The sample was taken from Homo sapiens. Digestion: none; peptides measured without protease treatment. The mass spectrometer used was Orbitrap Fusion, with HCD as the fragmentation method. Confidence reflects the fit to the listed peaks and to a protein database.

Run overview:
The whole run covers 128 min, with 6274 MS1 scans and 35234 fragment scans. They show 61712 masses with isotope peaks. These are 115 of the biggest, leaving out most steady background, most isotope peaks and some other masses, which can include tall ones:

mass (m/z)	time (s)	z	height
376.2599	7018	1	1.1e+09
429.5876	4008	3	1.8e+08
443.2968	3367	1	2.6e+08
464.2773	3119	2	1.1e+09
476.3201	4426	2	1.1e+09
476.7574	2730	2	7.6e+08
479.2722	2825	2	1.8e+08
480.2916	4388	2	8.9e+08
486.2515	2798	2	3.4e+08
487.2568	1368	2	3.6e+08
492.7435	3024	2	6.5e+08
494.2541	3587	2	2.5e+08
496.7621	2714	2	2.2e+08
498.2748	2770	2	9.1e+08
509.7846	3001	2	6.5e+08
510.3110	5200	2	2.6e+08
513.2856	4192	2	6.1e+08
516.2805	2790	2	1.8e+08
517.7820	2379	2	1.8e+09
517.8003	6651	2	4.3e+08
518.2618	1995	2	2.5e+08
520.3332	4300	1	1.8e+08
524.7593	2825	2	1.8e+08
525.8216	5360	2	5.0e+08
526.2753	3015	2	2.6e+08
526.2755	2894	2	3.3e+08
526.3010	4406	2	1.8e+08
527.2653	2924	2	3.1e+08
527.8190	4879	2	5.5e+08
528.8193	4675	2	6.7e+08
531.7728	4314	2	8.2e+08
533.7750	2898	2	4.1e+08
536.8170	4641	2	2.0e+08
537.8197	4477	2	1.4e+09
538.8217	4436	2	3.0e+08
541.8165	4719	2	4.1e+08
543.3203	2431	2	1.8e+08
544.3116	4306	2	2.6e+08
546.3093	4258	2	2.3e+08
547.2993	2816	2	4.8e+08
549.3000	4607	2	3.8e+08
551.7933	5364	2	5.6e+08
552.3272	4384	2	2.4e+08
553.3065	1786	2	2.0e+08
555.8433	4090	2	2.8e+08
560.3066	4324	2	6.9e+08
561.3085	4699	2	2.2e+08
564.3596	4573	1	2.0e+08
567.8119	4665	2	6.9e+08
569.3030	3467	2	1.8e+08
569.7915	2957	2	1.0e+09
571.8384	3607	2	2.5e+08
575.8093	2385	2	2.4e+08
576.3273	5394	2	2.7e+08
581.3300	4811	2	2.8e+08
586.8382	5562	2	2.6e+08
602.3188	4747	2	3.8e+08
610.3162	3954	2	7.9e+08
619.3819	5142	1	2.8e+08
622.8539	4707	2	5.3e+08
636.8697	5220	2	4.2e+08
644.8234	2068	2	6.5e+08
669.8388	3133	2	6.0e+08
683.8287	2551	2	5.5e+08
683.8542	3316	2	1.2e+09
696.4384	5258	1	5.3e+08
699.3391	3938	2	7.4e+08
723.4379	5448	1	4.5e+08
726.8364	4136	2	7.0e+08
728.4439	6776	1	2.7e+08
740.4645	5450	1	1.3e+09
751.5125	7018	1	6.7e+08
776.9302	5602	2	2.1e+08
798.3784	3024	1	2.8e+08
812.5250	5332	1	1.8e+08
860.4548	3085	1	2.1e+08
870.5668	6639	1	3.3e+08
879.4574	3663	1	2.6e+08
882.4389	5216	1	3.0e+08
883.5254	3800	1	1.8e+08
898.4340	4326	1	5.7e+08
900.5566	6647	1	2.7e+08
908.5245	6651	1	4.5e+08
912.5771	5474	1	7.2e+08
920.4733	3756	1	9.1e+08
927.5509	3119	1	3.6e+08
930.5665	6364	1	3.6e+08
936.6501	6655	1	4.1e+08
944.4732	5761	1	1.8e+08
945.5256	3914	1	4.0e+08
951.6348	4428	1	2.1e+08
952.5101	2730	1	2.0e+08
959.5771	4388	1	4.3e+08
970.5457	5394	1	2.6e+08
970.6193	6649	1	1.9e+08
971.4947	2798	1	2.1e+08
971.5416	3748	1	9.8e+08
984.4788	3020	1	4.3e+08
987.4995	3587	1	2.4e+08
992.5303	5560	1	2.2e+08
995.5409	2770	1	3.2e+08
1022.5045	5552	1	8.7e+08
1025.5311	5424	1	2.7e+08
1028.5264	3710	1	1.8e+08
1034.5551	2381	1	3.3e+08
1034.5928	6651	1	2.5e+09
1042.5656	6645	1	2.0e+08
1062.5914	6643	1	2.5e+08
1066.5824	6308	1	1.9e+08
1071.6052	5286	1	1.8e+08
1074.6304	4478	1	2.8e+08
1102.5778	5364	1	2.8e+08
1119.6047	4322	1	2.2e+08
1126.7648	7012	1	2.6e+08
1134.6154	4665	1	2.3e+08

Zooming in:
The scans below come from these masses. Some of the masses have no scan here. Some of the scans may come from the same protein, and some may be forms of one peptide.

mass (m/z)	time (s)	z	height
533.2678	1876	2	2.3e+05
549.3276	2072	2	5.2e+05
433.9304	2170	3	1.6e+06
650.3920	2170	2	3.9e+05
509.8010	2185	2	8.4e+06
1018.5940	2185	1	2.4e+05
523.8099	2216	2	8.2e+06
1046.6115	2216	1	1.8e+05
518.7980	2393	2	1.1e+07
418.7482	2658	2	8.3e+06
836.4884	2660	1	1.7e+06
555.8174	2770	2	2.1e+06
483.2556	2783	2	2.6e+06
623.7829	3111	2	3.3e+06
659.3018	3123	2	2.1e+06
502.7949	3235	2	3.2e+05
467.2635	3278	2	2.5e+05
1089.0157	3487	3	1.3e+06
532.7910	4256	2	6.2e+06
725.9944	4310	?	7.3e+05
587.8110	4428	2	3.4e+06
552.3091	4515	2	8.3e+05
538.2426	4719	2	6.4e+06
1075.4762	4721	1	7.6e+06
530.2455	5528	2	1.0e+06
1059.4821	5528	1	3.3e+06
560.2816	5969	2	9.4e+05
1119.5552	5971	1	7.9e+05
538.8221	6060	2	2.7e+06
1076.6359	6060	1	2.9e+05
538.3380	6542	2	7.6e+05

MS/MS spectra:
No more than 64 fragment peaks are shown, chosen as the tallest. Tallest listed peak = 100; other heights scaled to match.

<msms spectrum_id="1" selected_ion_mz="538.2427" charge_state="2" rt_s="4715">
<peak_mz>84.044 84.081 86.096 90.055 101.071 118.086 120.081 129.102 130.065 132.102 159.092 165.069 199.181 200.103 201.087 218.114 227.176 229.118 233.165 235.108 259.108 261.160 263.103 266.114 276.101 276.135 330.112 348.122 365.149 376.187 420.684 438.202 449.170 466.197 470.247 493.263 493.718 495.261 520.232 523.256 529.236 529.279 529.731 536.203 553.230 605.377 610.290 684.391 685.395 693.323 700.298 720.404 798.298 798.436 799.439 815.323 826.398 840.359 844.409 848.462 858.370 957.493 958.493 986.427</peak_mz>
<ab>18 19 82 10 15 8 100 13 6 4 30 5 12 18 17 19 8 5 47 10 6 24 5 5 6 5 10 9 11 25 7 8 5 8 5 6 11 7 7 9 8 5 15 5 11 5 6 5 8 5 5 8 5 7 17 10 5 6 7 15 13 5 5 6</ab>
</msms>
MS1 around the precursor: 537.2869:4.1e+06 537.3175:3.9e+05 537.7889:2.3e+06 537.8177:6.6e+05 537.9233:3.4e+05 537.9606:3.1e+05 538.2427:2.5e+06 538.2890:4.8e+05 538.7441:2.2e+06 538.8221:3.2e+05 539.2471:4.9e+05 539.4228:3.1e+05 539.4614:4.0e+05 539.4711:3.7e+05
Rank 1: FLDFSTM(ox)QA
Probability: 99%
What each peak is:
90.06 → y1
218.11 → y2
365.15 → y3
466.20 → y4
553.23 → y5
700.30 → y6
815.32 → y7
261.16 → b2
376.19 → b3
523.26 → b4
610.29 → b5
858.37 → b7
986.43 → b8
200.10 → y2-H2O
201.09 → y2-NH3
348.12 → y3-NH3
449.17 → y4-NH3
536.20 → y5-NH3
798.30 → y7-NH3
693.32 → b6-H2O
840.36 → b7-H2O
233.17 → a2
495.26 → a4
529.24 → p-H2O²⁺
529.73 → p-NH3²⁺
229.12 → internal LD
235.11 → internal FS
263.10 → internal DF
276.10 → internal M(ox)Q
84.04 → immonium Q-NH3
86.10 → immonium L/I
101.07 → immonium Q
120.08 → immonium F

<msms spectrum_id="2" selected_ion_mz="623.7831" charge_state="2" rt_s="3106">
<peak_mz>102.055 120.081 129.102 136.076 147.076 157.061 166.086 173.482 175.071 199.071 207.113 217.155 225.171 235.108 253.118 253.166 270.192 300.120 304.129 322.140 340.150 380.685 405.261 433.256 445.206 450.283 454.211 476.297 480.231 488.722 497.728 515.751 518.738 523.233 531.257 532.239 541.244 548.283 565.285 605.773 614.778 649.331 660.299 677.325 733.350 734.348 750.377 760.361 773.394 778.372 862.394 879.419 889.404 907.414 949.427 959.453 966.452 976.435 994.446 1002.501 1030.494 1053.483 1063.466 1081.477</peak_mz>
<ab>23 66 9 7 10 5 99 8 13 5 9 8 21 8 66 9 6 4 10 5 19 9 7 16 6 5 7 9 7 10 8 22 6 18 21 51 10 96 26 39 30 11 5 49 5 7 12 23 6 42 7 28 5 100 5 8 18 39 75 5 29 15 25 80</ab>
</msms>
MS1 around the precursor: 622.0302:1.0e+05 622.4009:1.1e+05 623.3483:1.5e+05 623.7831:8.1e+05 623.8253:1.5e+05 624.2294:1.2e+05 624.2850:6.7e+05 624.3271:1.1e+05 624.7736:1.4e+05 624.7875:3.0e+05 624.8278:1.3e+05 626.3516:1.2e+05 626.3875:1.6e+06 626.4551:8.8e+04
Rank 1: RLYDETESSF
Probability: 99%
What each peak is:
166.09 → y1
253.12 → y2
340.15 → y3
270.19 → b2
433.26 → b3
548.28 → b4
677.33 → b5
778.37 → b6
907.41 → b7
454.21 → b7²⁺
994.45 → b8
497.73 → b8²⁺
1081.48 → b9
541.24 → b9²⁺
235.11 → y2-H2O
322.14 → y3-H2O
253.17 → b2-NH3
531.26 → b4-NH3
660.30 → b5-NH3
760.36 → b6-H2O
380.69 → b6-H2O²⁺
889.40 → b7-H2O
445.21 → b7-H2O²⁺
976.44 → b8-H2O
488.72 → b8-H2O²⁺
1063.47 → b9-H2O
532.24 → b9-H2O²⁺
405.26 → a3
649.33 → a5
750.38 → a6
879.42 → a7
966.45 → a8
1053.48 → a9
614.78 → p-H2O²⁺
147.08 → internal SS-CO
157.06 → internal SS-H2O
175.07 → internal SS
102.06 → immonium E
120.08 → immonium F
136.08 → immonium Y

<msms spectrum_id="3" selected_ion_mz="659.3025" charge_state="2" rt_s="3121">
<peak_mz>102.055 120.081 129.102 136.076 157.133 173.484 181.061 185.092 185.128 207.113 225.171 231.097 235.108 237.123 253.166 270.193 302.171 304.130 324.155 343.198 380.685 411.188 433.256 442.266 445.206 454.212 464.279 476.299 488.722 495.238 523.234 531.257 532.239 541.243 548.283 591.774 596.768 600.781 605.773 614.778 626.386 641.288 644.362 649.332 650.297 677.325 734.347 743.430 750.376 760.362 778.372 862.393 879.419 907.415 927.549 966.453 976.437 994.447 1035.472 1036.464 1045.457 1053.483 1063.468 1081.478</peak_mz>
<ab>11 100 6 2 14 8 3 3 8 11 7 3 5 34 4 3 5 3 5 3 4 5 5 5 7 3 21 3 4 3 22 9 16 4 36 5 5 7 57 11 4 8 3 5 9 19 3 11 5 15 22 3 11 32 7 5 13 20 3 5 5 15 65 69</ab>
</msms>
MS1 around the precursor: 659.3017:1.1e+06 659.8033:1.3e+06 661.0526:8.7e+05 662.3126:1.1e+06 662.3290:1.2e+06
Against scan 2, this peptide measures about 71.04 Da heavier. Recurring here: that scan's b4, b5, b6, b7, b7²⁺, b8, b9 and b9²⁺. Shifted by that mass: that scan's y1 to 237.12 (y2 here), y2 to 324.16 (y3 here), y3 to 411.19 (y4 here).
Rank 1: RLYDETESSFA
Probability: 99%
What each peak is:
237.12 → y2
324.16 → y3
411.19 → y4
270.19 → b2
433.26 → b3
548.28 → b4
677.33 → b5
778.37 → b6
907.42 → b7
454.21 → b7²⁺
994.45 → b8
1081.48 → b9
541.24 → b9²⁺
614.78 → b10²⁺
253.17 → b2-NH3
531.26 → b4-NH3
760.36 → b6-H2O
380.69 → b6-H2O²⁺
445.21 → b7-H2O²⁺
976.44 → b8-H2O
488.72 → b8-H2O²⁺
1063.47 → b9-H2O
532.24 → b9-H2O²⁺
605.77 → b10-H2O²⁺
649.33 → a5
750.38 → a6
879.42 → a7
966.45 → a8
1053.48 → a9
650.30 → p-H2O²⁺
207.11 → internal SF-CO
231.10 → internal ET
235.11 → internal SF
102.06 → immonium E
120.08 → immonium F
136.08 → immonium Y

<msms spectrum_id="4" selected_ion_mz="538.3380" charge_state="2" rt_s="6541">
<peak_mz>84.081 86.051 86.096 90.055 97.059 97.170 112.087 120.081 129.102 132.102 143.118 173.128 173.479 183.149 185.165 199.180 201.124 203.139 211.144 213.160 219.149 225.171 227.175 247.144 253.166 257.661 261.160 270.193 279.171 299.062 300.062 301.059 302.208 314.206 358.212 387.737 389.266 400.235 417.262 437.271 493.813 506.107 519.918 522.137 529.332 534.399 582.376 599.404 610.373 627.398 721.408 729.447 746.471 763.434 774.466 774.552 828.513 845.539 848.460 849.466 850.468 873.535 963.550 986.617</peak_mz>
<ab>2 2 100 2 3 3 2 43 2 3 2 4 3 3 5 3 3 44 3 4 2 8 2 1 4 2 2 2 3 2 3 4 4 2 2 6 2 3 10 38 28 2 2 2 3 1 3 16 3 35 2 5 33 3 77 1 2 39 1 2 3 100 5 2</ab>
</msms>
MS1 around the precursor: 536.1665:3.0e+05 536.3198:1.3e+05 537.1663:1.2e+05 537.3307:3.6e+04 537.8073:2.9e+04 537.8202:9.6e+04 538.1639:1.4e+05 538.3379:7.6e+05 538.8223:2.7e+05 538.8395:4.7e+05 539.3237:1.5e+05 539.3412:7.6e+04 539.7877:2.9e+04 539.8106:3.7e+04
Rank 1: RLFPLFVLA
Probability: 99%
What each peak is:
90.06 → y1
203.14 → y2
302.21 → y3
270.19 → b2
417.26 → b3
257.66 → b4²⁺
627.40 → b5
314.21 → b5²⁺
774.47 → b6
387.74 → b6²⁺
873.54 → b7
437.27 → b7²⁺
986.62 → b8
493.81 → b8²⁺
253.17 → b2-NH3
400.24 → b3-NH3
610.37 → b5-NH3
389.27 → a3
599.40 → a5
746.47 → a6
845.54 → a7
529.33 → p-H2O²⁺
183.15 → internal PL-CO
185.17 → internal VL-CO
211.14 → internal PL
213.16 → internal VL
219.15 → internal FV-CO
247.14 → internal FV
261.16 → internal LF
358.21 → internal LFP
86.10 → immonium L/I
112.09 → immonium R-NH3
120.08 → immonium F

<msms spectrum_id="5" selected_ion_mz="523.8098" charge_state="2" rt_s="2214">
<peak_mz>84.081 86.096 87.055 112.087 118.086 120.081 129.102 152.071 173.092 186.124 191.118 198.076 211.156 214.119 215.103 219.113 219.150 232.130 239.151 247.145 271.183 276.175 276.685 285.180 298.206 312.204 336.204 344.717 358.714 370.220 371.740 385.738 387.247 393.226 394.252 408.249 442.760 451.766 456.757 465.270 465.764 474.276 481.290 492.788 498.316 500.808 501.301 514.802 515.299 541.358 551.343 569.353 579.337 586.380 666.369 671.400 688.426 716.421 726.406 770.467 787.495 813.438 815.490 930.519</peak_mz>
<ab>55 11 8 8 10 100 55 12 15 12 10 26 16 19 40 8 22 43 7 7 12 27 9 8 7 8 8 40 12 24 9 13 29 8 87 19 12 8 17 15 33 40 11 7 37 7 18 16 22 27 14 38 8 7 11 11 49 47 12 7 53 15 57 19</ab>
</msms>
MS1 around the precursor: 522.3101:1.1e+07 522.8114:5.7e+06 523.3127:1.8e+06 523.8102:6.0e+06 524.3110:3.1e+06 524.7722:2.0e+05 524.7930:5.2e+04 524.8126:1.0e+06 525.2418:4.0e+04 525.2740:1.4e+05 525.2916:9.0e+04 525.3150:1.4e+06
Rank 1: RVNKAFVNV
Probability: 99%
What each peak is:
118.09 → y1
232.13 → y2
370.22 → b3
498.32 → b4
569.35 → b5
285.18 → b5²⁺
716.42 → b6
358.71 → b6²⁺
815.49 → b7
408.25 → b7²⁺
465.27 → b8²⁺
214.12 → y2-H2O
215.10 → y2-NH3
239.15 → b2-NH3
481.29 → b4-NH3
551.34 → b5-H2O
276.18 → b5-H2O²⁺
456.76 → b8-NH3²⁺
541.36 → a5
688.43 → a6
787.50 → a7
514.80 → p-H2O²⁺
515.30 → p-NH3²⁺
84.08 → immonium K-NH3
87.06 → immonium N
112.09 → immonium R-NH3
120.08 → immonium F

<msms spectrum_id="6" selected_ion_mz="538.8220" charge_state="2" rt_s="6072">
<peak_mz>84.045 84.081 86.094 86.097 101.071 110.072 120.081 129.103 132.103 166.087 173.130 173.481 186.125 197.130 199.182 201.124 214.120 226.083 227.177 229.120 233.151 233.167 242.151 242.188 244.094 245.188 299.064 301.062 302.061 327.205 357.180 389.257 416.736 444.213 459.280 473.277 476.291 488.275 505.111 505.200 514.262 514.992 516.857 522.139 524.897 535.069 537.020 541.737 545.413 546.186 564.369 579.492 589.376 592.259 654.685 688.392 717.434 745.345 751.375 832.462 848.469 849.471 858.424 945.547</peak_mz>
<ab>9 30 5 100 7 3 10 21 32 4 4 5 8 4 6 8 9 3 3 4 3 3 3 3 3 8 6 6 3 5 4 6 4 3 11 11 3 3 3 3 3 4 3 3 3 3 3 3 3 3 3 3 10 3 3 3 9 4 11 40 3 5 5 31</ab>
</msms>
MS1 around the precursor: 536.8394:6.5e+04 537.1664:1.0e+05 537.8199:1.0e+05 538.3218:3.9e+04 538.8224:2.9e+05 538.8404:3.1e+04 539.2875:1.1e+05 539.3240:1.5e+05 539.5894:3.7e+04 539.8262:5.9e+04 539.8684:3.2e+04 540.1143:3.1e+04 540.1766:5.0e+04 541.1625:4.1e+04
Rank 1: KLFSLQDLL
Probability: 99%
What each peak is:
132.10 → y1
245.19 → y2
488.28 → y4
688.39 → y6
242.19 → b2
389.26 → b3
476.29 → b4
589.38 → b5
717.43 → b6
832.46 → b7
416.74 → b7²⁺
945.55 → b8
473.28 → b8²⁺
227.18 → y2-H2O
173.13 → internal SL-CO
201.12 → internal SL
229.12 → internal DL
242.15 → internal LQ
244.09 → internal QD
357.18 → internal LQD
444.21 → internal SLQD
84.05 → immonium Q-NH3
84.08 → immonium K-NH3
86.10 → immonium L/I
101.07 → immonium Q
120.08 → immonium F

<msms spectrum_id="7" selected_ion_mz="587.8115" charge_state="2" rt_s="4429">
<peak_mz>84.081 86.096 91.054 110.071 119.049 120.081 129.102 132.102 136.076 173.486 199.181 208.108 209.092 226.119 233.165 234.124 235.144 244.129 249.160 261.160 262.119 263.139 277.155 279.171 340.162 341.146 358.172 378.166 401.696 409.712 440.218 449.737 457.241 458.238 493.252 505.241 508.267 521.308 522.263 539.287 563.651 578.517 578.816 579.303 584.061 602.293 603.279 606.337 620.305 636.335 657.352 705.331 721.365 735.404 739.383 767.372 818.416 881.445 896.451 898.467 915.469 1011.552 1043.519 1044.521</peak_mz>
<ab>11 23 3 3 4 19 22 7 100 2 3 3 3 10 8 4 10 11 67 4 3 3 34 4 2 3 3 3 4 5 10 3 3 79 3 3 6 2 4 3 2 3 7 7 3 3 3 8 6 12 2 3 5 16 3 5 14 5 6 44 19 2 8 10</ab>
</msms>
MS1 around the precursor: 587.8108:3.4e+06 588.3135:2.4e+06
Rank 1: YLYVDKNFI
Probability: 99%
What each peak is:
132.10 → y1
279.17 → y2
521.31 → y4
261.16 → y4²⁺
636.34 → y5
735.40 → y6
898.47 → y7
449.74 → y7²⁺
1011.55 → y8
277.16 → b2
440.22 → b3
539.29 → b4
896.45 → b7
1043.52 → b8
522.26 → b8²⁺
881.45 → y7-NH3
249.16 → a2
579.30 → p-NH3²⁺
234.12 → internal NF-CO
235.14 → internal YV-CO
244.13 → internal DK
262.12 → internal NF
263.14 → internal YV
358.17 → internal DKN
378.17 → internal YVD
457.24 → internal VDKN
505.24 → internal DKNF
84.08 → immonium K-NH3
86.10 → immonium L/I
120.08 → immonium F
136.08 → immonium Y
1044.52 → b8+i

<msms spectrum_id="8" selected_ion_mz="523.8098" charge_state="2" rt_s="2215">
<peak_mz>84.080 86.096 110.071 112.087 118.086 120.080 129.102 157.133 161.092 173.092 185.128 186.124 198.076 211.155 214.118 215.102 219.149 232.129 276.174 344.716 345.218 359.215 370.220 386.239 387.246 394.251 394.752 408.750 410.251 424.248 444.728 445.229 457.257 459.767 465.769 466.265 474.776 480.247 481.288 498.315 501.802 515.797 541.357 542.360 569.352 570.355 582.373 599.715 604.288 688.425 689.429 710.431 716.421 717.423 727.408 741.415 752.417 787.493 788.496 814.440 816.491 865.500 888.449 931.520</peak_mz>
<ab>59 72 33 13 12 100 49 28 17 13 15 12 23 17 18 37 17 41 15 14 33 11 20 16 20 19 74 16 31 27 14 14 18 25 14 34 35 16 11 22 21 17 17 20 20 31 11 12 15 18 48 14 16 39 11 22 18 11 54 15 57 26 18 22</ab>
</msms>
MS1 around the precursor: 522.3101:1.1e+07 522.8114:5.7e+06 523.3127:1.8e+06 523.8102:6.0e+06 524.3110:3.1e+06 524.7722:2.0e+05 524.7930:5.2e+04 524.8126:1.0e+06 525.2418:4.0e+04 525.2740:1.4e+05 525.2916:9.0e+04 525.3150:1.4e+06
Same precursor as scan 5 and at about the same time. Shared peaks include scan 5's b3, b4, b5, b6, y1 and y2.
Rank 1: RVNKAFVNV
Probability: 99%
What each peak is:
118.09 → y1
232.13 → y2
370.22 → b3
498.32 → b4
569.35 → b5
716.42 → b6
214.12 → y2-H2O
215.10 → y2-NH3
481.29 → b4-NH3
276.17 → b5-H2O²⁺
541.36 → a5
688.43 → a6
84.08 → immonium K-NH3
112.09 → immonium R-NH3
120.08 → immonium F

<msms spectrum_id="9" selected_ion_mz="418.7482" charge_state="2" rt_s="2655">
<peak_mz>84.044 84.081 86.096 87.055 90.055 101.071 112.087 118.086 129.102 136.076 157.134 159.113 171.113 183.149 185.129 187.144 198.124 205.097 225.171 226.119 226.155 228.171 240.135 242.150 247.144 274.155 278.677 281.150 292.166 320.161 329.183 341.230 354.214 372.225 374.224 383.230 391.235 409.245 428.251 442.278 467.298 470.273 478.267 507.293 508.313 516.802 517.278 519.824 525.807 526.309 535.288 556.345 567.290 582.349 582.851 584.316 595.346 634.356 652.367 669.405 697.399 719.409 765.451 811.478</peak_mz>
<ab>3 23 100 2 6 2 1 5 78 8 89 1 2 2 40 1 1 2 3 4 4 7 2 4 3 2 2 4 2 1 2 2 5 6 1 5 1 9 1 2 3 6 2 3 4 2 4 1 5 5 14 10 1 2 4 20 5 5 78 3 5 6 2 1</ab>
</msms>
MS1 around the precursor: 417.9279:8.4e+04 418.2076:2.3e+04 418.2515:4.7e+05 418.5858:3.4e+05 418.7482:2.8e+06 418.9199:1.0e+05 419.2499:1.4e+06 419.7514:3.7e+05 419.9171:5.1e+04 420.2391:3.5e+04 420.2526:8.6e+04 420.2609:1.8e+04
Rank 1: ALGSVKYV
Probability: 99%
What each peak is:
118.09 → y1
281.15 → y2
409.25 → y3
508.31 → y4
595.35 → y5
652.37 → y6
765.45 → y7
383.23 → y7²⁺
185.13 → b2
242.15 → b3
329.18 → b4
428.25 → b5
556.35 → b6
278.68 → b6²⁺
719.41 → b7
391.24 → y3-H2O
634.36 → y6-H2O
374.22 → y7-H2O²⁺
157.13 → a2
171.11 → internal LG
228.17 → internal VK
292.17 → internal KY
372.23 → internal GSVK
478.27 → internal SVKY
84.08 → immonium K-NH3
86.10 → immonium L/I
136.08 → immonium Y
Probably co-isolated: RIAENLPKQLA, charge 3, m/z 418.25; its peaks: y1 90.06, b3 341.23, b4 470.27, b5 584.32, b6 697.40

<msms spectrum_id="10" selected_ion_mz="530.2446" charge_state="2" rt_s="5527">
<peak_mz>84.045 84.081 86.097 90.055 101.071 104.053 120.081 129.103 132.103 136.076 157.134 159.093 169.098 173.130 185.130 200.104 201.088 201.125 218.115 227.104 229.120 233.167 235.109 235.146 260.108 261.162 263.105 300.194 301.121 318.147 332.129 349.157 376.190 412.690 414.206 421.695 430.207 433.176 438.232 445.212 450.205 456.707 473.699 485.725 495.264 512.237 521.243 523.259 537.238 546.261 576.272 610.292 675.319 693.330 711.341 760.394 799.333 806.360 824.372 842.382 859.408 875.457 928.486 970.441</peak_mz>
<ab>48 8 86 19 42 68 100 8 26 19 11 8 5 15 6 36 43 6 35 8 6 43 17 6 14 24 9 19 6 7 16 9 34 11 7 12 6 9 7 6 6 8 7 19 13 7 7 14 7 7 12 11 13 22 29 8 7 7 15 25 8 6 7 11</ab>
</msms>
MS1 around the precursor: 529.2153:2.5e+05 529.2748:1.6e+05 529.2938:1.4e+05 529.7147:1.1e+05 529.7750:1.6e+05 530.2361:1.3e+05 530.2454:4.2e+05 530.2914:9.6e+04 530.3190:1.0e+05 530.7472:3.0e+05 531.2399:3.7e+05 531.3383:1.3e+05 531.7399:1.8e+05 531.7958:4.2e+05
Against scan 1, this peptide measures about 16.00 Da lighter. The peaks in common include scan 1's b2, b3, b4, b5, y1 and y2. Moved by the same mass: scan 1's b7 to 842.38, b8 to 970.44, y3 to 349.16, y4 to 450.21, y5 to 537.24.
Rank 1: FLDFSTMQA
Probability: 99%
What each peak is:
90.06 → y1
218.12 → y2
349.16 → y3
450.21 → y4
537.24 → y5
799.33 → y7
261.16 → b2
376.19 → b3
523.26 → b4
610.29 → b5
711.34 → b6
842.38 → b7
970.44 → b8
200.10 → y2-H2O
201.09 → y2-NH3
332.13 → y3-NH3
433.18 → y4-NH3
693.33 → b6-H2O
824.37 → b7-H2O
233.17 → a2
495.26 → a4
521.24 → p-H2O²⁺
201.13 → internal LD-CO
229.12 → internal LD
235.11 → internal FS
260.11 → internal MQ
263.11 → internal DF
84.05 → immonium Q-NH3
86.10 → immonium L/I
101.07 → immonium Q
104.05 → immonium M
120.08 → immonium F
Probably co-isolated: ALPETTFPAL, charge 2, m/z 530.29; its peaks: y1 132.10, b2 185.13, y3 300.19, b7 760.39, y8 875.46, b9 928.49

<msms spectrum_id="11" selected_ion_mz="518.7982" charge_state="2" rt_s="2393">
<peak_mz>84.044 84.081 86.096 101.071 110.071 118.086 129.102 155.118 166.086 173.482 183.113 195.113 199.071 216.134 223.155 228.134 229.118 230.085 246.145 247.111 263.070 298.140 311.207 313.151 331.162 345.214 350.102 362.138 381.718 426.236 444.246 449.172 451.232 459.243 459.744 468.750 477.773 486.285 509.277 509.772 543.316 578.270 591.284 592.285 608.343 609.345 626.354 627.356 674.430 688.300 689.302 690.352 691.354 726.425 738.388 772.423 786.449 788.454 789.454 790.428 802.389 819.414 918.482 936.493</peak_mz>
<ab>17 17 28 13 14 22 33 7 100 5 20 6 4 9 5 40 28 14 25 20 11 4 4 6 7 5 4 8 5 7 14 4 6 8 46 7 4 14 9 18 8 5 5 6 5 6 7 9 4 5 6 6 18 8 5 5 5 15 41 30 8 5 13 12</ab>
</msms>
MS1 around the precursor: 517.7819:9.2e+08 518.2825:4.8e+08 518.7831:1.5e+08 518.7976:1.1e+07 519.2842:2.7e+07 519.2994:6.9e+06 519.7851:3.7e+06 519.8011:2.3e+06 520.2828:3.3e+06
Rank 1: none found
Part of the spectrum fits: VM(ox)DSKIVQV, charge 2, m/z 517.78; its peaks: y1 118.09, y2 246.15, b2 247.11, y3 345.21, b3 362.14, b4 449.17, b6 690.35, y7 788.45

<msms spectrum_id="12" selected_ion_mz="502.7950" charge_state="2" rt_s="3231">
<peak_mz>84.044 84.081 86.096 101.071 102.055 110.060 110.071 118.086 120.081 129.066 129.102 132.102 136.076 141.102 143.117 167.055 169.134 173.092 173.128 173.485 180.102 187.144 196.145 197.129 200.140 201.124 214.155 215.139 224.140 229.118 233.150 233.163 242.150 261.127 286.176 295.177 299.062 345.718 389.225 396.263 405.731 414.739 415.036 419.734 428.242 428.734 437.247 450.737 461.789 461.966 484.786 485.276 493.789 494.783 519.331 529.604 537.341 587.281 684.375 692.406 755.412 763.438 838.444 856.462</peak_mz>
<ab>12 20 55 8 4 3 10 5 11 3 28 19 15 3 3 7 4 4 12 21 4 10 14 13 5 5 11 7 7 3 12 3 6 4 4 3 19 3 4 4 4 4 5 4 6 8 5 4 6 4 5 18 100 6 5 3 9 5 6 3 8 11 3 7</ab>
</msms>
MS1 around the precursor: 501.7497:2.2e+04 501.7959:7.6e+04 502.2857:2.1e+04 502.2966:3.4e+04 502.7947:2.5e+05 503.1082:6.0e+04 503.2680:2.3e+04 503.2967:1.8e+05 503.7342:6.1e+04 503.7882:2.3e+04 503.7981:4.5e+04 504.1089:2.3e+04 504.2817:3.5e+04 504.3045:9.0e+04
Rank 1: QLAKLM(ox)ATL
Probability: 80%
What each peak is:
132.10 → y1
233.15 → y2
692.41 → y6
763.44 → y7
242.15 → b2
437.25 → b8²⁺
215.14 → y2-H2O
286.18 → y3-H2O
224.14 → b2-H2O
295.18 → b3-H2O
537.34 → b5-NH3
684.38 → b6-NH3
755.41 → b7-NH3
856.46 → b8-NH3
428.24 → b8-H2O²⁺
428.73 → b8-NH3²⁺
101.07 → a1
214.16 → a2
493.79 → p-H2O²⁺
173.09 → internal AT
200.14 → internal AK
261.13 → internal LM(ox)
389.23 → internal KLM(ox)
84.04 → immonium Q-NH3
84.08 → immonium K-NH3
86.10 → immonium L/I

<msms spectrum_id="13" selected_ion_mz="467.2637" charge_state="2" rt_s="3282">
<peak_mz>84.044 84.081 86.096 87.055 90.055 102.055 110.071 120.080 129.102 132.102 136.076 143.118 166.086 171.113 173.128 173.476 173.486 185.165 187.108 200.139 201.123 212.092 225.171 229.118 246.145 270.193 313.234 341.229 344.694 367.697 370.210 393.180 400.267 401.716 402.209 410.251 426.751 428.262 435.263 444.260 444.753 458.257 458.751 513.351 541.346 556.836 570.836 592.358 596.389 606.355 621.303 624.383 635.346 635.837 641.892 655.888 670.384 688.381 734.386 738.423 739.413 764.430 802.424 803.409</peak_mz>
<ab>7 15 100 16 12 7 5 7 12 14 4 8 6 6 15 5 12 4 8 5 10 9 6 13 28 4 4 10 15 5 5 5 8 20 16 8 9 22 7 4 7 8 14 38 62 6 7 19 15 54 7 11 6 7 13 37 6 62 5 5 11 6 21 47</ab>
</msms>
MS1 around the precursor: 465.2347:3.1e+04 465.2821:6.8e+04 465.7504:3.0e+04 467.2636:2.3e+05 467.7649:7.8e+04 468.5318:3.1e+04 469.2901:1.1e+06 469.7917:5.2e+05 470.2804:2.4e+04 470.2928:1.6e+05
Rank 1: RLASLM(ox)NL
Probability: 98%
What each peak is:
132.10 → y1
246.15 → y2
393.18 → y3
270.19 → b2
341.23 → b3
428.26 → b4
541.35 → b5
688.38 → b6
344.69 → b6²⁺
802.42 → b7
401.72 → b7²⁺
229.12 → y2-NH3
410.25 → b4-H2O
624.38 → b6-CH4SO
738.42 → b7-CH4SO
313.23 → a3
400.27 → a4
513.35 → a5
435.26 → p-CH4SO²⁺
458.26 → p-H2O²⁺
458.75 → p-NH3²⁺
173.13 → internal SL-CO
201.12 → internal SL
86.10 → immonium L/I
87.06 → immonium N

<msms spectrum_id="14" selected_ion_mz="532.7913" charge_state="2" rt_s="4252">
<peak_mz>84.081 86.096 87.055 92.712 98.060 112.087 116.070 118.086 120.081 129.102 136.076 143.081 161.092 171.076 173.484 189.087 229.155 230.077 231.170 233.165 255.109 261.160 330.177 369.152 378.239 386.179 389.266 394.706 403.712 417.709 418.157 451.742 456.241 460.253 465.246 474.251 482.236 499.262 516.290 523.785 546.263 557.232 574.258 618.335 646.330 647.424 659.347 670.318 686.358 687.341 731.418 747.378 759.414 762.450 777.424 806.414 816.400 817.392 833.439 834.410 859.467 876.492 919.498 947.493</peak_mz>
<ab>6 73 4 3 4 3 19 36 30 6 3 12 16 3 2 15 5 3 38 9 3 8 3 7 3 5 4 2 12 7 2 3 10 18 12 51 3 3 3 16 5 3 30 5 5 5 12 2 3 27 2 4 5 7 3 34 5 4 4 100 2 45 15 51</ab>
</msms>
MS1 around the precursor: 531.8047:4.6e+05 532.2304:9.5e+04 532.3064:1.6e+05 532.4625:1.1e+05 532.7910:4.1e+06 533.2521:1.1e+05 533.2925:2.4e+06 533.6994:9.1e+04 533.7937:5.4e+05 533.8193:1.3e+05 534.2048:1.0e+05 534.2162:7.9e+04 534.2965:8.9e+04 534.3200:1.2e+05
Rank 1: STNDRLFLV
Probability: 99%
What each peak is:
118.09 → y1
231.17 → y2
378.24 → y3
647.42 → y5
762.45 → y6
876.49 → y7
189.09 → b2
418.16 → b4
574.26 → b5
687.34 → b6
834.41 → b7
417.71 → b7²⁺
947.49 → b8
474.25 → b8²⁺
859.47 → y7-NH3
171.08 → b2-H2O
557.23 → b5-NH3
670.32 → b6-NH3
816.40 → b7-H2O
465.25 → b8-H2O²⁺
161.09 → a2
546.26 → a5
659.35 → a6
806.41 → a7
919.50 → a8
523.79 → p-H2O²⁺
230.08 → internal ND
233.17 → internal LF-CO
261.16 → internal LF
386.18 → internal NDR
499.26 → internal NDRL
86.10 → immonium L/I
87.06 → immonium N
112.09 → immonium R-NH3
120.08 → immonium F

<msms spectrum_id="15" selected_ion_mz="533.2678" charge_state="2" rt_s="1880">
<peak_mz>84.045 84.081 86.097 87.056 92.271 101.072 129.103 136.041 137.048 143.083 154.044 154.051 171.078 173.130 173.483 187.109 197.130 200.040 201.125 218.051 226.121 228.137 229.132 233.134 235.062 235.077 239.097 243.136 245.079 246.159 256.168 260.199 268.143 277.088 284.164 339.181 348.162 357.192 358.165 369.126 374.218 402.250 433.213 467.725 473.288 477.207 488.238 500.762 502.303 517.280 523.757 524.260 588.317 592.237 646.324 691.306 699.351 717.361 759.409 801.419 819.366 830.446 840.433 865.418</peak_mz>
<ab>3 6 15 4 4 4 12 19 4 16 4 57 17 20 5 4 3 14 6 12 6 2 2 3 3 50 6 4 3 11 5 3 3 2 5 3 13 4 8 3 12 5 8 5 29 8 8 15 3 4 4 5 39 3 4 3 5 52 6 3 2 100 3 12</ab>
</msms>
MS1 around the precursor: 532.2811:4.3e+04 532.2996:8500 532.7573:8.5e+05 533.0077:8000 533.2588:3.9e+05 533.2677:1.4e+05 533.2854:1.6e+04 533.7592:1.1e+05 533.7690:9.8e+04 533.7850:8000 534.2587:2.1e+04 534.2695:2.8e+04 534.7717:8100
Rank 1: SLM(ox)ESGANKL
Probability: 60%
What each peak is:
260.20 → y2
502.30 → y5
865.42 → y8
433.21 → y8²⁺
201.13 → b2
348.16 → b3
477.21 → b4
467.73 → b9²⁺
801.42 → y8-CH4SO
284.16 → b3-CH4SO
173.13 → a2
84.05 → immonium E-H2O
84.08 → immonium K-NH3
86.10 → immonium L/I
87.06 → immonium N
Probably co-isolated: SM(ox)LEDVQRA, charge 2, m/z 532.76; its peaks: b2 235.08, y2 246.16, y3 374.22, y4 473.29, y5 588.32, b5 592.24, b6 691.31, y6 717.36, b7 819.37, y7 830.45

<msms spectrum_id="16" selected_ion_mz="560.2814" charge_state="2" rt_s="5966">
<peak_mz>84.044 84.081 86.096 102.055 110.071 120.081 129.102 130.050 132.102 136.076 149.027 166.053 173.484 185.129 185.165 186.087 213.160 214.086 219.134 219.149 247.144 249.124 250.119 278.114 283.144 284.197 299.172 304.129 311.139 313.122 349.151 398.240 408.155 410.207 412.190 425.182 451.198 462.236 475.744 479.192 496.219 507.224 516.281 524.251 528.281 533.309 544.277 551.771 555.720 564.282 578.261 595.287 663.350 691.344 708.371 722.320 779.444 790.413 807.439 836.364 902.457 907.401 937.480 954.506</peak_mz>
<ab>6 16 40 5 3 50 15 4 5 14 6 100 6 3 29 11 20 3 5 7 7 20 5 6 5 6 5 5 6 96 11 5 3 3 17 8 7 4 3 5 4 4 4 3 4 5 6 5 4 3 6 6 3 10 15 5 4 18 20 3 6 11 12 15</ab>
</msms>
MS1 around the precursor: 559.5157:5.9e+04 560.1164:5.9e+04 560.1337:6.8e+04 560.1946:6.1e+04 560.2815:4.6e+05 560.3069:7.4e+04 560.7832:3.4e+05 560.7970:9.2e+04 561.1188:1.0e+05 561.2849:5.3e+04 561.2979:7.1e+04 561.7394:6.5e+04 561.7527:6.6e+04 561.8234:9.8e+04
Rank 1: VLANYFVFM(ox)
Probability: 99%
What each peak is:
166.05 → y1
313.12 → y2
412.19 → y3
722.32 → y5
836.36 → y6
907.40 → y7
213.16 → b2
284.20 → b3
398.24 → b4
708.37 → b6
807.44 → b7
954.51 → b8
102.06 → y1-CH4SO
249.12 → y2-CH4SO
544.28 → b5-NH3
691.34 → b6-NH3
790.41 → b7-NH3
937.48 → b8-NH3
185.17 → a2
779.44 → a7
528.28 → p-CH4SO²⁺
551.77 → p-NH3²⁺
185.13 → internal LA
186.09 → internal AN
219.15 → internal FV-CO
247.14 → internal FV
250.12 → internal NY-CO
278.11 → internal NY
283.14 → internal YF-CO
299.17 → internal LAN
311.14 → internal YF
349.15 → internal ANY
410.21 → internal YFV
425.18 → internal NYF
462.24 → internal LANY
496.22 → internal ANYF
524.25 → internal NYFV
86.10 → immonium L/I
120.08 → immonium F
136.08 → immonium Y

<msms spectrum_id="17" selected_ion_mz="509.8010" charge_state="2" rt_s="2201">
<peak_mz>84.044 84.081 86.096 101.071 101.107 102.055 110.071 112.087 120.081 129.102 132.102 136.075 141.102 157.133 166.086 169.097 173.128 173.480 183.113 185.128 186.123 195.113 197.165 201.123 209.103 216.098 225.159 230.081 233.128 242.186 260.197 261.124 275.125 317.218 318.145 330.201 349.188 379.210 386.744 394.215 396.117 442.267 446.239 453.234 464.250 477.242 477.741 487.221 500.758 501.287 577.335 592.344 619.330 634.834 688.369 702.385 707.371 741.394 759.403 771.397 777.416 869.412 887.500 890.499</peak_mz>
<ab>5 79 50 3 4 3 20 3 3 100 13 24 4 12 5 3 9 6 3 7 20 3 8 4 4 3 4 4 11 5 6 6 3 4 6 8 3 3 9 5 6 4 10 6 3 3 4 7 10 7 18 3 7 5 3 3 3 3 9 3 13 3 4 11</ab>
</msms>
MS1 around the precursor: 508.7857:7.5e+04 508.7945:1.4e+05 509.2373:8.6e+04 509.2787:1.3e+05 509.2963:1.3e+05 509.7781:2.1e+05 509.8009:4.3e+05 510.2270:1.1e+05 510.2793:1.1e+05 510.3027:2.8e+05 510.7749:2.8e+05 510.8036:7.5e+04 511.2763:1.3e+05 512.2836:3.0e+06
Rank 1: KLAEPYGKI
Probability: 99%
What each peak is:
132.10 → y1
260.20 → y2
317.22 → y3
577.34 → y5
777.42 → y7
890.50 → y8
242.19 → b2
442.27 → b4
702.39 → b6
759.40 → b7
887.50 → b8
688.37 → y6-H2O
225.16 → b2-NH3
741.39 → b7-H2O
101.11 → a1
501.29 → p-NH3²⁺
318.15 → internal PYG
349.19 → internal YGK
446.24 → internal PYGK
84.04 → immonium E-H2O
84.08 → immonium K-NH3
86.10 → immonium L/I
102.06 → immonium E
136.08 → immonium Y

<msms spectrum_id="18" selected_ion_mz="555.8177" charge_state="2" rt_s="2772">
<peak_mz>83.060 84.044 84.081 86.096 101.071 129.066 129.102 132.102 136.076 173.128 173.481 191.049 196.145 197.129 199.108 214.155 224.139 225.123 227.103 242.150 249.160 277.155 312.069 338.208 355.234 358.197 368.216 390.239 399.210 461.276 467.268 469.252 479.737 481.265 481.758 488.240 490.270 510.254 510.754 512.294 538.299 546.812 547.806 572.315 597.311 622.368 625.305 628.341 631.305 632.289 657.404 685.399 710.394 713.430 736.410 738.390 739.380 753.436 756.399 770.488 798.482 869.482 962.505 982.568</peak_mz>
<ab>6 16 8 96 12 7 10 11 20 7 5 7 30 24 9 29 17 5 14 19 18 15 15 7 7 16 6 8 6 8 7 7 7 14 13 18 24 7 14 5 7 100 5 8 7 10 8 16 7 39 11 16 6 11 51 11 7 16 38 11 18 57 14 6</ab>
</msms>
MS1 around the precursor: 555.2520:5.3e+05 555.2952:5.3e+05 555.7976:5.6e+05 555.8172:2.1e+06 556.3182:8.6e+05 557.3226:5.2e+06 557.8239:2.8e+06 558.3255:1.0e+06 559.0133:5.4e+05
Rank 1: QLIQRNPEI
Probability: 99%
What each peak is:
132.10 → y1
358.20 → y3
628.34 → y5
756.40 → y6
869.48 → y7
982.57 → y8
242.15 → b2
355.23 → b3
753.44 → b6
490.27 → b8²⁺
738.39 → y6-H2O
739.38 → y6-NH3
224.14 → b2-H2O
225.12 → b2-NH3
338.21 → b3-NH3
622.37 → b5-NH3
736.41 → b6-NH3
368.22 → b6-H2O²⁺
962.51 → b8-NH3
481.27 → b8-H2O²⁺
481.76 → b8-NH3²⁺
101.07 → a1
214.16 → a2
546.81 → p-H2O²⁺
199.11 → internal PE-CO
227.10 → internal PE
399.21 → internal QRN
512.29 → internal IQRN
84.04 → immonium E-H2O
86.10 → immonium L/I

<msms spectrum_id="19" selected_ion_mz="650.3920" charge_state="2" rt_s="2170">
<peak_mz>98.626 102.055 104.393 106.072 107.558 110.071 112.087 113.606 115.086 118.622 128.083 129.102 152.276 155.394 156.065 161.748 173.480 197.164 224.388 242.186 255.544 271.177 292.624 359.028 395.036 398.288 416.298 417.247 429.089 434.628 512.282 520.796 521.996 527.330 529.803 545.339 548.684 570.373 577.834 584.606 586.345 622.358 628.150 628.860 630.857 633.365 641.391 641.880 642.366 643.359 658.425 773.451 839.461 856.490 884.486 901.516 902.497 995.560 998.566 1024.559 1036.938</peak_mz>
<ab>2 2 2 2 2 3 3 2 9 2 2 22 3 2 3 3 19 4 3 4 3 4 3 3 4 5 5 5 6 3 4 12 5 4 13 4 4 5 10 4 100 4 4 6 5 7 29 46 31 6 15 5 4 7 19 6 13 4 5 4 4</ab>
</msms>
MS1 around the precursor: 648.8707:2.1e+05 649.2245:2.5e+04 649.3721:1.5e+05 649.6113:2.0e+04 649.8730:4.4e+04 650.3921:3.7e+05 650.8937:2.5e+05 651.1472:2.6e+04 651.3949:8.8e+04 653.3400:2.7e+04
Rank 1: KLREDLERLK
Probability: 99%
What each peak is:
416.30 → y3
545.34 → y4
658.43 → y5
773.45 → y6
902.50 → y7
529.80 → y8²⁺
586.35 → y9²⁺
242.19 → b2
398.29 → b3
527.33 → b4
884.49 → b7
520.80 → b8²⁺
129.10 → y1-H2O
577.83 → y9-NH3²⁺
512.28 → b8-NH3²⁺
856.49 → a7
641.39 → p-H2O²⁺
641.88 → p-NH3²⁺
102.06 → immonium E
112.09 → immonium R-NH3

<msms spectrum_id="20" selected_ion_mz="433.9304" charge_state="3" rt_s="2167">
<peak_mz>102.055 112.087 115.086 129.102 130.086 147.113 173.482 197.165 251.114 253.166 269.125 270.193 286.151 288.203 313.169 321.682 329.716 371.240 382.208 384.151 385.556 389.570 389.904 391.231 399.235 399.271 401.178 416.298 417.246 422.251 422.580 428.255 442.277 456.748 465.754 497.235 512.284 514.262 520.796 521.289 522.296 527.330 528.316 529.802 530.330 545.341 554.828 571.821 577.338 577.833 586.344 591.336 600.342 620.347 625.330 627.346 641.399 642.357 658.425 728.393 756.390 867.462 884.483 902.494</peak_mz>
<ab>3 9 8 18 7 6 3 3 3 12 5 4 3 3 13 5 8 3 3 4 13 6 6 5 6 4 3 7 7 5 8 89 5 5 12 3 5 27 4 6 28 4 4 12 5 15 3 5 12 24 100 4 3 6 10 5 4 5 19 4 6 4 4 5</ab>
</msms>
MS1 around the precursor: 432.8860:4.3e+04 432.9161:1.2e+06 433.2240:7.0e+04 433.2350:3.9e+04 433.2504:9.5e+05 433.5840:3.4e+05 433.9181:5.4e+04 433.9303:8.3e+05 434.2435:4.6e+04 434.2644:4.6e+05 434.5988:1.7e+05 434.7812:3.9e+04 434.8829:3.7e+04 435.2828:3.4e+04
The same neutral mass as scan 19, in a different charge state and at about the same time. Recurring here: that scan's b7, b8²⁺, y3, y4, y5, y7, y8²⁺ and y9²⁺.
Rank 1: KLREDLERLK
Probability: 99%
What each peak is:
147.11 → y1
416.30 → y3
545.34 → y4
658.43 → y5
329.72 → y5²⁺
902.49 → y7
529.80 → y8²⁺
586.34 → y9²⁺
391.23 → y9³⁺
527.33 → b4
642.36 → b5
321.68 → b5²⁺
884.48 → b7
520.80 → b8²⁺
577.34 → b9²⁺
129.10 → y1-H2O
130.09 → y1-NH3
399.27 → y3-NH3
528.32 → y4-NH3
641.40 → y5-NH3
521.29 → y8-NH3²⁺
577.83 → y9-NH3²⁺
625.33 → b5-NH3
313.17 → b5-NH3²⁺
867.46 → b7-NH3
512.28 → b8-NH3²⁺
428.26 → p-NH3³⁺
270.19 → internal LR
286.15 → internal RE
399.24 → internal LRE
401.18 → internal RED
514.26 → internal LRED
102.06 → immonium E
112.09 → immonium R-NH3

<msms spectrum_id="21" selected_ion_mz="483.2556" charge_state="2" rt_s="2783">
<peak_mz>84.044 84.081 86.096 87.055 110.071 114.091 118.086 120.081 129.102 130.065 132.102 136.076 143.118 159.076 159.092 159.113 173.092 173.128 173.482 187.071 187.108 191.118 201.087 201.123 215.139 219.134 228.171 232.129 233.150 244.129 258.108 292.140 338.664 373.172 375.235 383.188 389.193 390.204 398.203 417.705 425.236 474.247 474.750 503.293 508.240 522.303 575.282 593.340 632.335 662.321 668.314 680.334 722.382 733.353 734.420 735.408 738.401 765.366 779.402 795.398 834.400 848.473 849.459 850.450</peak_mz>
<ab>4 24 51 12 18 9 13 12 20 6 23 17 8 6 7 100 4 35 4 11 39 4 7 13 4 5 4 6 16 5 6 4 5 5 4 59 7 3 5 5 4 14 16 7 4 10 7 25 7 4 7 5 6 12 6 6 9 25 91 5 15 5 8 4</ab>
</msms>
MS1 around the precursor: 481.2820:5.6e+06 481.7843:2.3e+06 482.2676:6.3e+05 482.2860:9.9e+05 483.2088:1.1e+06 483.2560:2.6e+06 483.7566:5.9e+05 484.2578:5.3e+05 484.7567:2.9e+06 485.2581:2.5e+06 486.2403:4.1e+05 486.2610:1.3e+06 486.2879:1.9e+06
Rank 1: SVGEAFRTV
Probability: 99%
What each peak is:
118.09 → y1
219.13 → y2
375.24 → y3
522.30 → y4
593.34 → y5
722.38 → y6
779.40 → y7
390.20 → y7²⁺
187.11 → b2
244.13 → b3
373.17 → b4
201.12 → y2-H2O
159.11 → a2
474.25 → p-H2O²⁺
159.08 → internal GE-CO
173.09 → internal EA-CO
187.07 → internal GE
201.09 → internal EA
258.11 → internal GEA
84.04 → immonium E-H2O
120.08 → immonium F
474.75 → p-H2O²⁺+i

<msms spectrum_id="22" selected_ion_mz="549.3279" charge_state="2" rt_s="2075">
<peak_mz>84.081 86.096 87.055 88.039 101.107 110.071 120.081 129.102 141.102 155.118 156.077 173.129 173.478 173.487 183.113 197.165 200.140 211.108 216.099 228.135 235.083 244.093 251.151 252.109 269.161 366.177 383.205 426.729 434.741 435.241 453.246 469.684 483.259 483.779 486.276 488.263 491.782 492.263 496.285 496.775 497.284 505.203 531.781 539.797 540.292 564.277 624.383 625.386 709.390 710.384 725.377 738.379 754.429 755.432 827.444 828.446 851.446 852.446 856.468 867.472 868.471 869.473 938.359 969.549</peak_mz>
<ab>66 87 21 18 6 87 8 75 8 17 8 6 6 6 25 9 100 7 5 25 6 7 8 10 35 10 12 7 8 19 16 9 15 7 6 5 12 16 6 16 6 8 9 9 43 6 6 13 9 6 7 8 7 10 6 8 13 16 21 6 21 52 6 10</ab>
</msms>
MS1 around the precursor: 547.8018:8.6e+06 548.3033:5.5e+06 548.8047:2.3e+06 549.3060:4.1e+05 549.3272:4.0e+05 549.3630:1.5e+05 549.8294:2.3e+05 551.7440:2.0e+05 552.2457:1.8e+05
Rank 1: KLFKQPSHL
Probability: 99%
What each peak is:
269.16 → y2
453.25 → y4
856.47 → y7
969.55 → y8
483.78 → b8²⁺
251.15 → y2-H2O
564.28 → y5-NH3
101.11 → a1
84.08 → immonium K-NH3
86.10 → immonium L/I
110.07 → immonium H
120.08 → immonium F
Probably co-isolated: NLNEKINHL, charge 2, m/z 547.80; its peaks: b2 228.14, y3 383.21, y4 496.29, y5 624.38, y7 867.47

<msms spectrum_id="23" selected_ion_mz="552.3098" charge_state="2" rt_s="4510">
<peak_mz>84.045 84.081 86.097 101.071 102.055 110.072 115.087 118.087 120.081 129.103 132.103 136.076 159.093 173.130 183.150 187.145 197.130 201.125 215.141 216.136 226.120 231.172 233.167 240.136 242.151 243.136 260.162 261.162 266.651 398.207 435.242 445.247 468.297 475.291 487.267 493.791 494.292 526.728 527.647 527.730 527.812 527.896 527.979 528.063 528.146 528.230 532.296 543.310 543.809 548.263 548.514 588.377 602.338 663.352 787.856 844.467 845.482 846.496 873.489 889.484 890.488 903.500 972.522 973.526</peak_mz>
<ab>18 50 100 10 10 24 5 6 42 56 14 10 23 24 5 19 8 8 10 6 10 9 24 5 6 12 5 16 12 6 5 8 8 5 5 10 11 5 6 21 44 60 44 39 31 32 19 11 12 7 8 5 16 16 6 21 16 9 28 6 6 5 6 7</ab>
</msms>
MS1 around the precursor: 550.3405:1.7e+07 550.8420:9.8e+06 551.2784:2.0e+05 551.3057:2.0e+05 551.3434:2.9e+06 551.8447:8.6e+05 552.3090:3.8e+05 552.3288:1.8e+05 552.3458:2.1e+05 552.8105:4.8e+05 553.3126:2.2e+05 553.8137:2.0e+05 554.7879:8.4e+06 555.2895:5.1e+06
Rank 1: SLWEISKQI
Probability: 99%
What each peak is:
132.10 → y1
260.16 → y2
475.29 → y4
588.38 → y5
903.50 → y7
201.13 → b2
844.47 → b7
972.52 → b8
242.15 → y2-H2O
243.14 → y2-NH3
173.13 → a2
543.31 → p-H2O²⁺
84.05 → immonium E-H2O
84.08 → immonium K-NH3
86.10 → immonium L/I
101.07 → immonium Q
102.06 → immonium E
159.09 → immonium W
543.81 → p-H2O²⁺+i
973.53 → b8+i

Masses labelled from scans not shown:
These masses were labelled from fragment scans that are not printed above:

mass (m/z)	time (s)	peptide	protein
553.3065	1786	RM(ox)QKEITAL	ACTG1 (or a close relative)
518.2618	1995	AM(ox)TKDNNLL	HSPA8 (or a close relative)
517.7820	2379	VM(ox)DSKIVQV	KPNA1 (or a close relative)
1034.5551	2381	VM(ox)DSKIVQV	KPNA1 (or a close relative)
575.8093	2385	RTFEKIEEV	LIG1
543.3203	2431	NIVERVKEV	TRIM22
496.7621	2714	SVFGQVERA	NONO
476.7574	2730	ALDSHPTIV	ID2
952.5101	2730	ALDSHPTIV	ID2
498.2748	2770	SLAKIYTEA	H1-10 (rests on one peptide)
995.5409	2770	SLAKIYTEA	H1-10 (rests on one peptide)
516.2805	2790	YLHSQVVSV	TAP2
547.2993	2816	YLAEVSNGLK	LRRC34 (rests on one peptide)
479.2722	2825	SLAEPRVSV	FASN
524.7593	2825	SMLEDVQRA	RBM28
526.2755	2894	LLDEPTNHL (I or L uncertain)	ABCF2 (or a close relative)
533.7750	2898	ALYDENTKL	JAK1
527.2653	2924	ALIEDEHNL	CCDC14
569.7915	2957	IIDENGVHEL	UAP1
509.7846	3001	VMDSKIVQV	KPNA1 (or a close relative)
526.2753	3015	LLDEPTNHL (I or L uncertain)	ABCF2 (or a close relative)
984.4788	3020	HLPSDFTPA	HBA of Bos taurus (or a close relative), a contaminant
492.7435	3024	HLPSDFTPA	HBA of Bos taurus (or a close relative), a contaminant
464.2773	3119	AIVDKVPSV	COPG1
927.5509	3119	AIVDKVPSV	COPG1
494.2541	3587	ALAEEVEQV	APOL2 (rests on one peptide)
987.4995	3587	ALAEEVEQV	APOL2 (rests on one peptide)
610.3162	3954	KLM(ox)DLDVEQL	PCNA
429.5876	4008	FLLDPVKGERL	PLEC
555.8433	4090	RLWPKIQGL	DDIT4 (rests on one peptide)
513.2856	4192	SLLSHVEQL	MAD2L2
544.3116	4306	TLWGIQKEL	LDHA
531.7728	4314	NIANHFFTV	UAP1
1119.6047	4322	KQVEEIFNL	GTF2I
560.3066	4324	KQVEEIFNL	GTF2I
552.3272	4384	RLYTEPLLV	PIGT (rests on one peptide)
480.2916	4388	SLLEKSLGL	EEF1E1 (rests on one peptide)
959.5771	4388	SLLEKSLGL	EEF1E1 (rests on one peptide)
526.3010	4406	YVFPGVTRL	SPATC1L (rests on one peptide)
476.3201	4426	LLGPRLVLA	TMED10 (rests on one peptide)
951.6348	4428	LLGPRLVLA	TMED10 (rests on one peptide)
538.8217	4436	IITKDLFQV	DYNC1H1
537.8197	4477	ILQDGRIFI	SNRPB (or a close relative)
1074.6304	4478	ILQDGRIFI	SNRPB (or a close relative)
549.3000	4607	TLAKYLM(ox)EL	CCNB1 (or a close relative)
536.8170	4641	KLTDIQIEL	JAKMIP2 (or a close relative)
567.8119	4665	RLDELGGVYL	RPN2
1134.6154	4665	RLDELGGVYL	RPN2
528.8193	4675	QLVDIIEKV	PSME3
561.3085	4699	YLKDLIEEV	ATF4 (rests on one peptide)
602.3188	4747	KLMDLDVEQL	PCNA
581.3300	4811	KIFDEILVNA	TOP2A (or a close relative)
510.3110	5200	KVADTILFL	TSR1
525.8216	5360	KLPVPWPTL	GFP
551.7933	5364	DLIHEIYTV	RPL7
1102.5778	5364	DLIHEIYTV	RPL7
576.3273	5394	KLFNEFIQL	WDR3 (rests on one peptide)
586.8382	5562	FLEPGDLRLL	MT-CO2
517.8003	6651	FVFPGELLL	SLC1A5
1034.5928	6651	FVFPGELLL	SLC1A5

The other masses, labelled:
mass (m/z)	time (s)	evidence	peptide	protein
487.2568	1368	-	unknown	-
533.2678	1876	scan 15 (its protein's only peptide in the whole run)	SLM(ox)ESGANKL (uncertain)	EHBP1L1, if the peptide is right (rests on one peptide)
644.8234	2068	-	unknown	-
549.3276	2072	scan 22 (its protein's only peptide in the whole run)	KLFKQPSHL	ZNF710 (rests on one peptide)
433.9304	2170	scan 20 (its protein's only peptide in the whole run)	KLREDLERLK	RPS18 (rests on one peptide)
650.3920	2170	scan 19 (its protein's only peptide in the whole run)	KLREDLERLK	RPS18 (rests on one peptide)
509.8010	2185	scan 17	KLAEPYGKI	MATR3
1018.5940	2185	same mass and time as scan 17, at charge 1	KLAEPYGKI	MATR3
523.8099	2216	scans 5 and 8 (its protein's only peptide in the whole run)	RVNKAFVNV	RBIS (rests on one peptide)
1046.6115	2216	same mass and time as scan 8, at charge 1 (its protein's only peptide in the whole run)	RVNKAFVNV	RBIS (rests on one peptide)
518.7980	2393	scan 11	unknown	-
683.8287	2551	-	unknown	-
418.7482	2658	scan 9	ALGSVKYV	ICE2
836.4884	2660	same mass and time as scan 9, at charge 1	ALGSVKYV	ICE2
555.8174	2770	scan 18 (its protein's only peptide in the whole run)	QLIQRNPEI	UBQLN1 (or a close relative) (rests on one peptide)
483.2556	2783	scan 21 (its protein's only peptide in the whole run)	SVGEAFRTV	EVC2 (rests on one peptide)
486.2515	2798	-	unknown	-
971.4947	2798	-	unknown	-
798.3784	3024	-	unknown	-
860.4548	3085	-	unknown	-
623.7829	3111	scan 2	RLYDETESSF	MEIOB
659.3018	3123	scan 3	RLYDETESSFA	MEIOB
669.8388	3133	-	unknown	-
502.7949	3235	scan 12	QLAKLM(ox)ATL (uncertain)	MYH9, if the peptide is right
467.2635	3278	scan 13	RLASLM(ox)NL	MATR3
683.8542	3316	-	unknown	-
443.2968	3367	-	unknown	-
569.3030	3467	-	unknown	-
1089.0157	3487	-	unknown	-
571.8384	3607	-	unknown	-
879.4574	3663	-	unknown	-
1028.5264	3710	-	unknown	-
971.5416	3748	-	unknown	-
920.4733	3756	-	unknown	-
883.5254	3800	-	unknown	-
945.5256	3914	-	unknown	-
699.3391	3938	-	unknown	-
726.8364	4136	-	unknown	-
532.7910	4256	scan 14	STNDRLFLV	TMEM242
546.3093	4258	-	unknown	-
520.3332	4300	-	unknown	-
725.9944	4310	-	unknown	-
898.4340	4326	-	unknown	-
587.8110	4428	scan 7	YLYVDKNFI	MYH9
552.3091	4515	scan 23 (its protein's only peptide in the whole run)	SLWEISKQI	NDUFV1 (rests on one peptide)
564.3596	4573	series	probably an ethoxylated polymer, one of a series 44.026 Da apart in neutral mass	-
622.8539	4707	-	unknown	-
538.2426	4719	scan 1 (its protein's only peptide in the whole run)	FLDFSTM(ox)QA	PRRC2A (rests on one peptide)
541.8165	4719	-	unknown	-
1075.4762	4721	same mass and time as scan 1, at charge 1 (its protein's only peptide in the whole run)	FLDFSTM(ox)QA	PRRC2A (rests on one peptide)
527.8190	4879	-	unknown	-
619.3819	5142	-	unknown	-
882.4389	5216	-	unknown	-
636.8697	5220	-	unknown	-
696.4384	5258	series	probably an ethoxylated polymer, one of a series 44.026 Da apart in neutral mass	-
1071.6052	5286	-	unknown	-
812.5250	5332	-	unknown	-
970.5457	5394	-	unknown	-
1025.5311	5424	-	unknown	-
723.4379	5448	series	probably an ethoxylated polymer, one of a series 44.026 Da apart in neutral mass	-
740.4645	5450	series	probably an ethoxylated polymer, one of a series 44.026 Da apart in neutral mass	-
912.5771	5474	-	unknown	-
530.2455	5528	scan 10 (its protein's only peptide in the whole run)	FLDFSTMQA	PRRC2A (rests on one peptide)
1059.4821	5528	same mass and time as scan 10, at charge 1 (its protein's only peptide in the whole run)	FLDFSTMQA	PRRC2A (rests on one peptide)
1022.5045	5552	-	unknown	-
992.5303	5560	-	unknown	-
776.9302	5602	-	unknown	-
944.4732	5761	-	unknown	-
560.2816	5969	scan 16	VLANYFVFM(ox)	HMGCR
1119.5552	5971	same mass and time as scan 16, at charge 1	VLANYFVFM(ox)	HMGCR
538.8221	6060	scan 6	KLFSLQDLL	ICE2
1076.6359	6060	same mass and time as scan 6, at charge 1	KLFSLQDLL	ICE2
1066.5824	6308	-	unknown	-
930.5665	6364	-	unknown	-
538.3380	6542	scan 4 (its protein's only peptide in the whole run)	RLFPLFVLA	SEC24A (rests on one peptide)
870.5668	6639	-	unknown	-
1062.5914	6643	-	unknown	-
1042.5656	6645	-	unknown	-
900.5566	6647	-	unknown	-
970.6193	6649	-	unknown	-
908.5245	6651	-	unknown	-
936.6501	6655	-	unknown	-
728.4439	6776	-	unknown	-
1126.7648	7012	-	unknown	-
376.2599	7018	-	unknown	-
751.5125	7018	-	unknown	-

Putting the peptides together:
- Scans 2 and 3: 2 peptides of Meiosis-specific with OB domain-containing protein (MEIOB, Q8N635). These scans cover residues 197-207 of its 442 residues.
- Scans 6 and 9: 2 peptides of Little elongation complex subunit 2 (ICE2, Q659A1). These scans cover residues 221-228 and 733-741 of its 982 residues.
- Scans 13 and 17: 2 peptides of Matrin-3 (MATR3, P43243). These scans cover residues 51-58 and 515-523 of its 847 residues.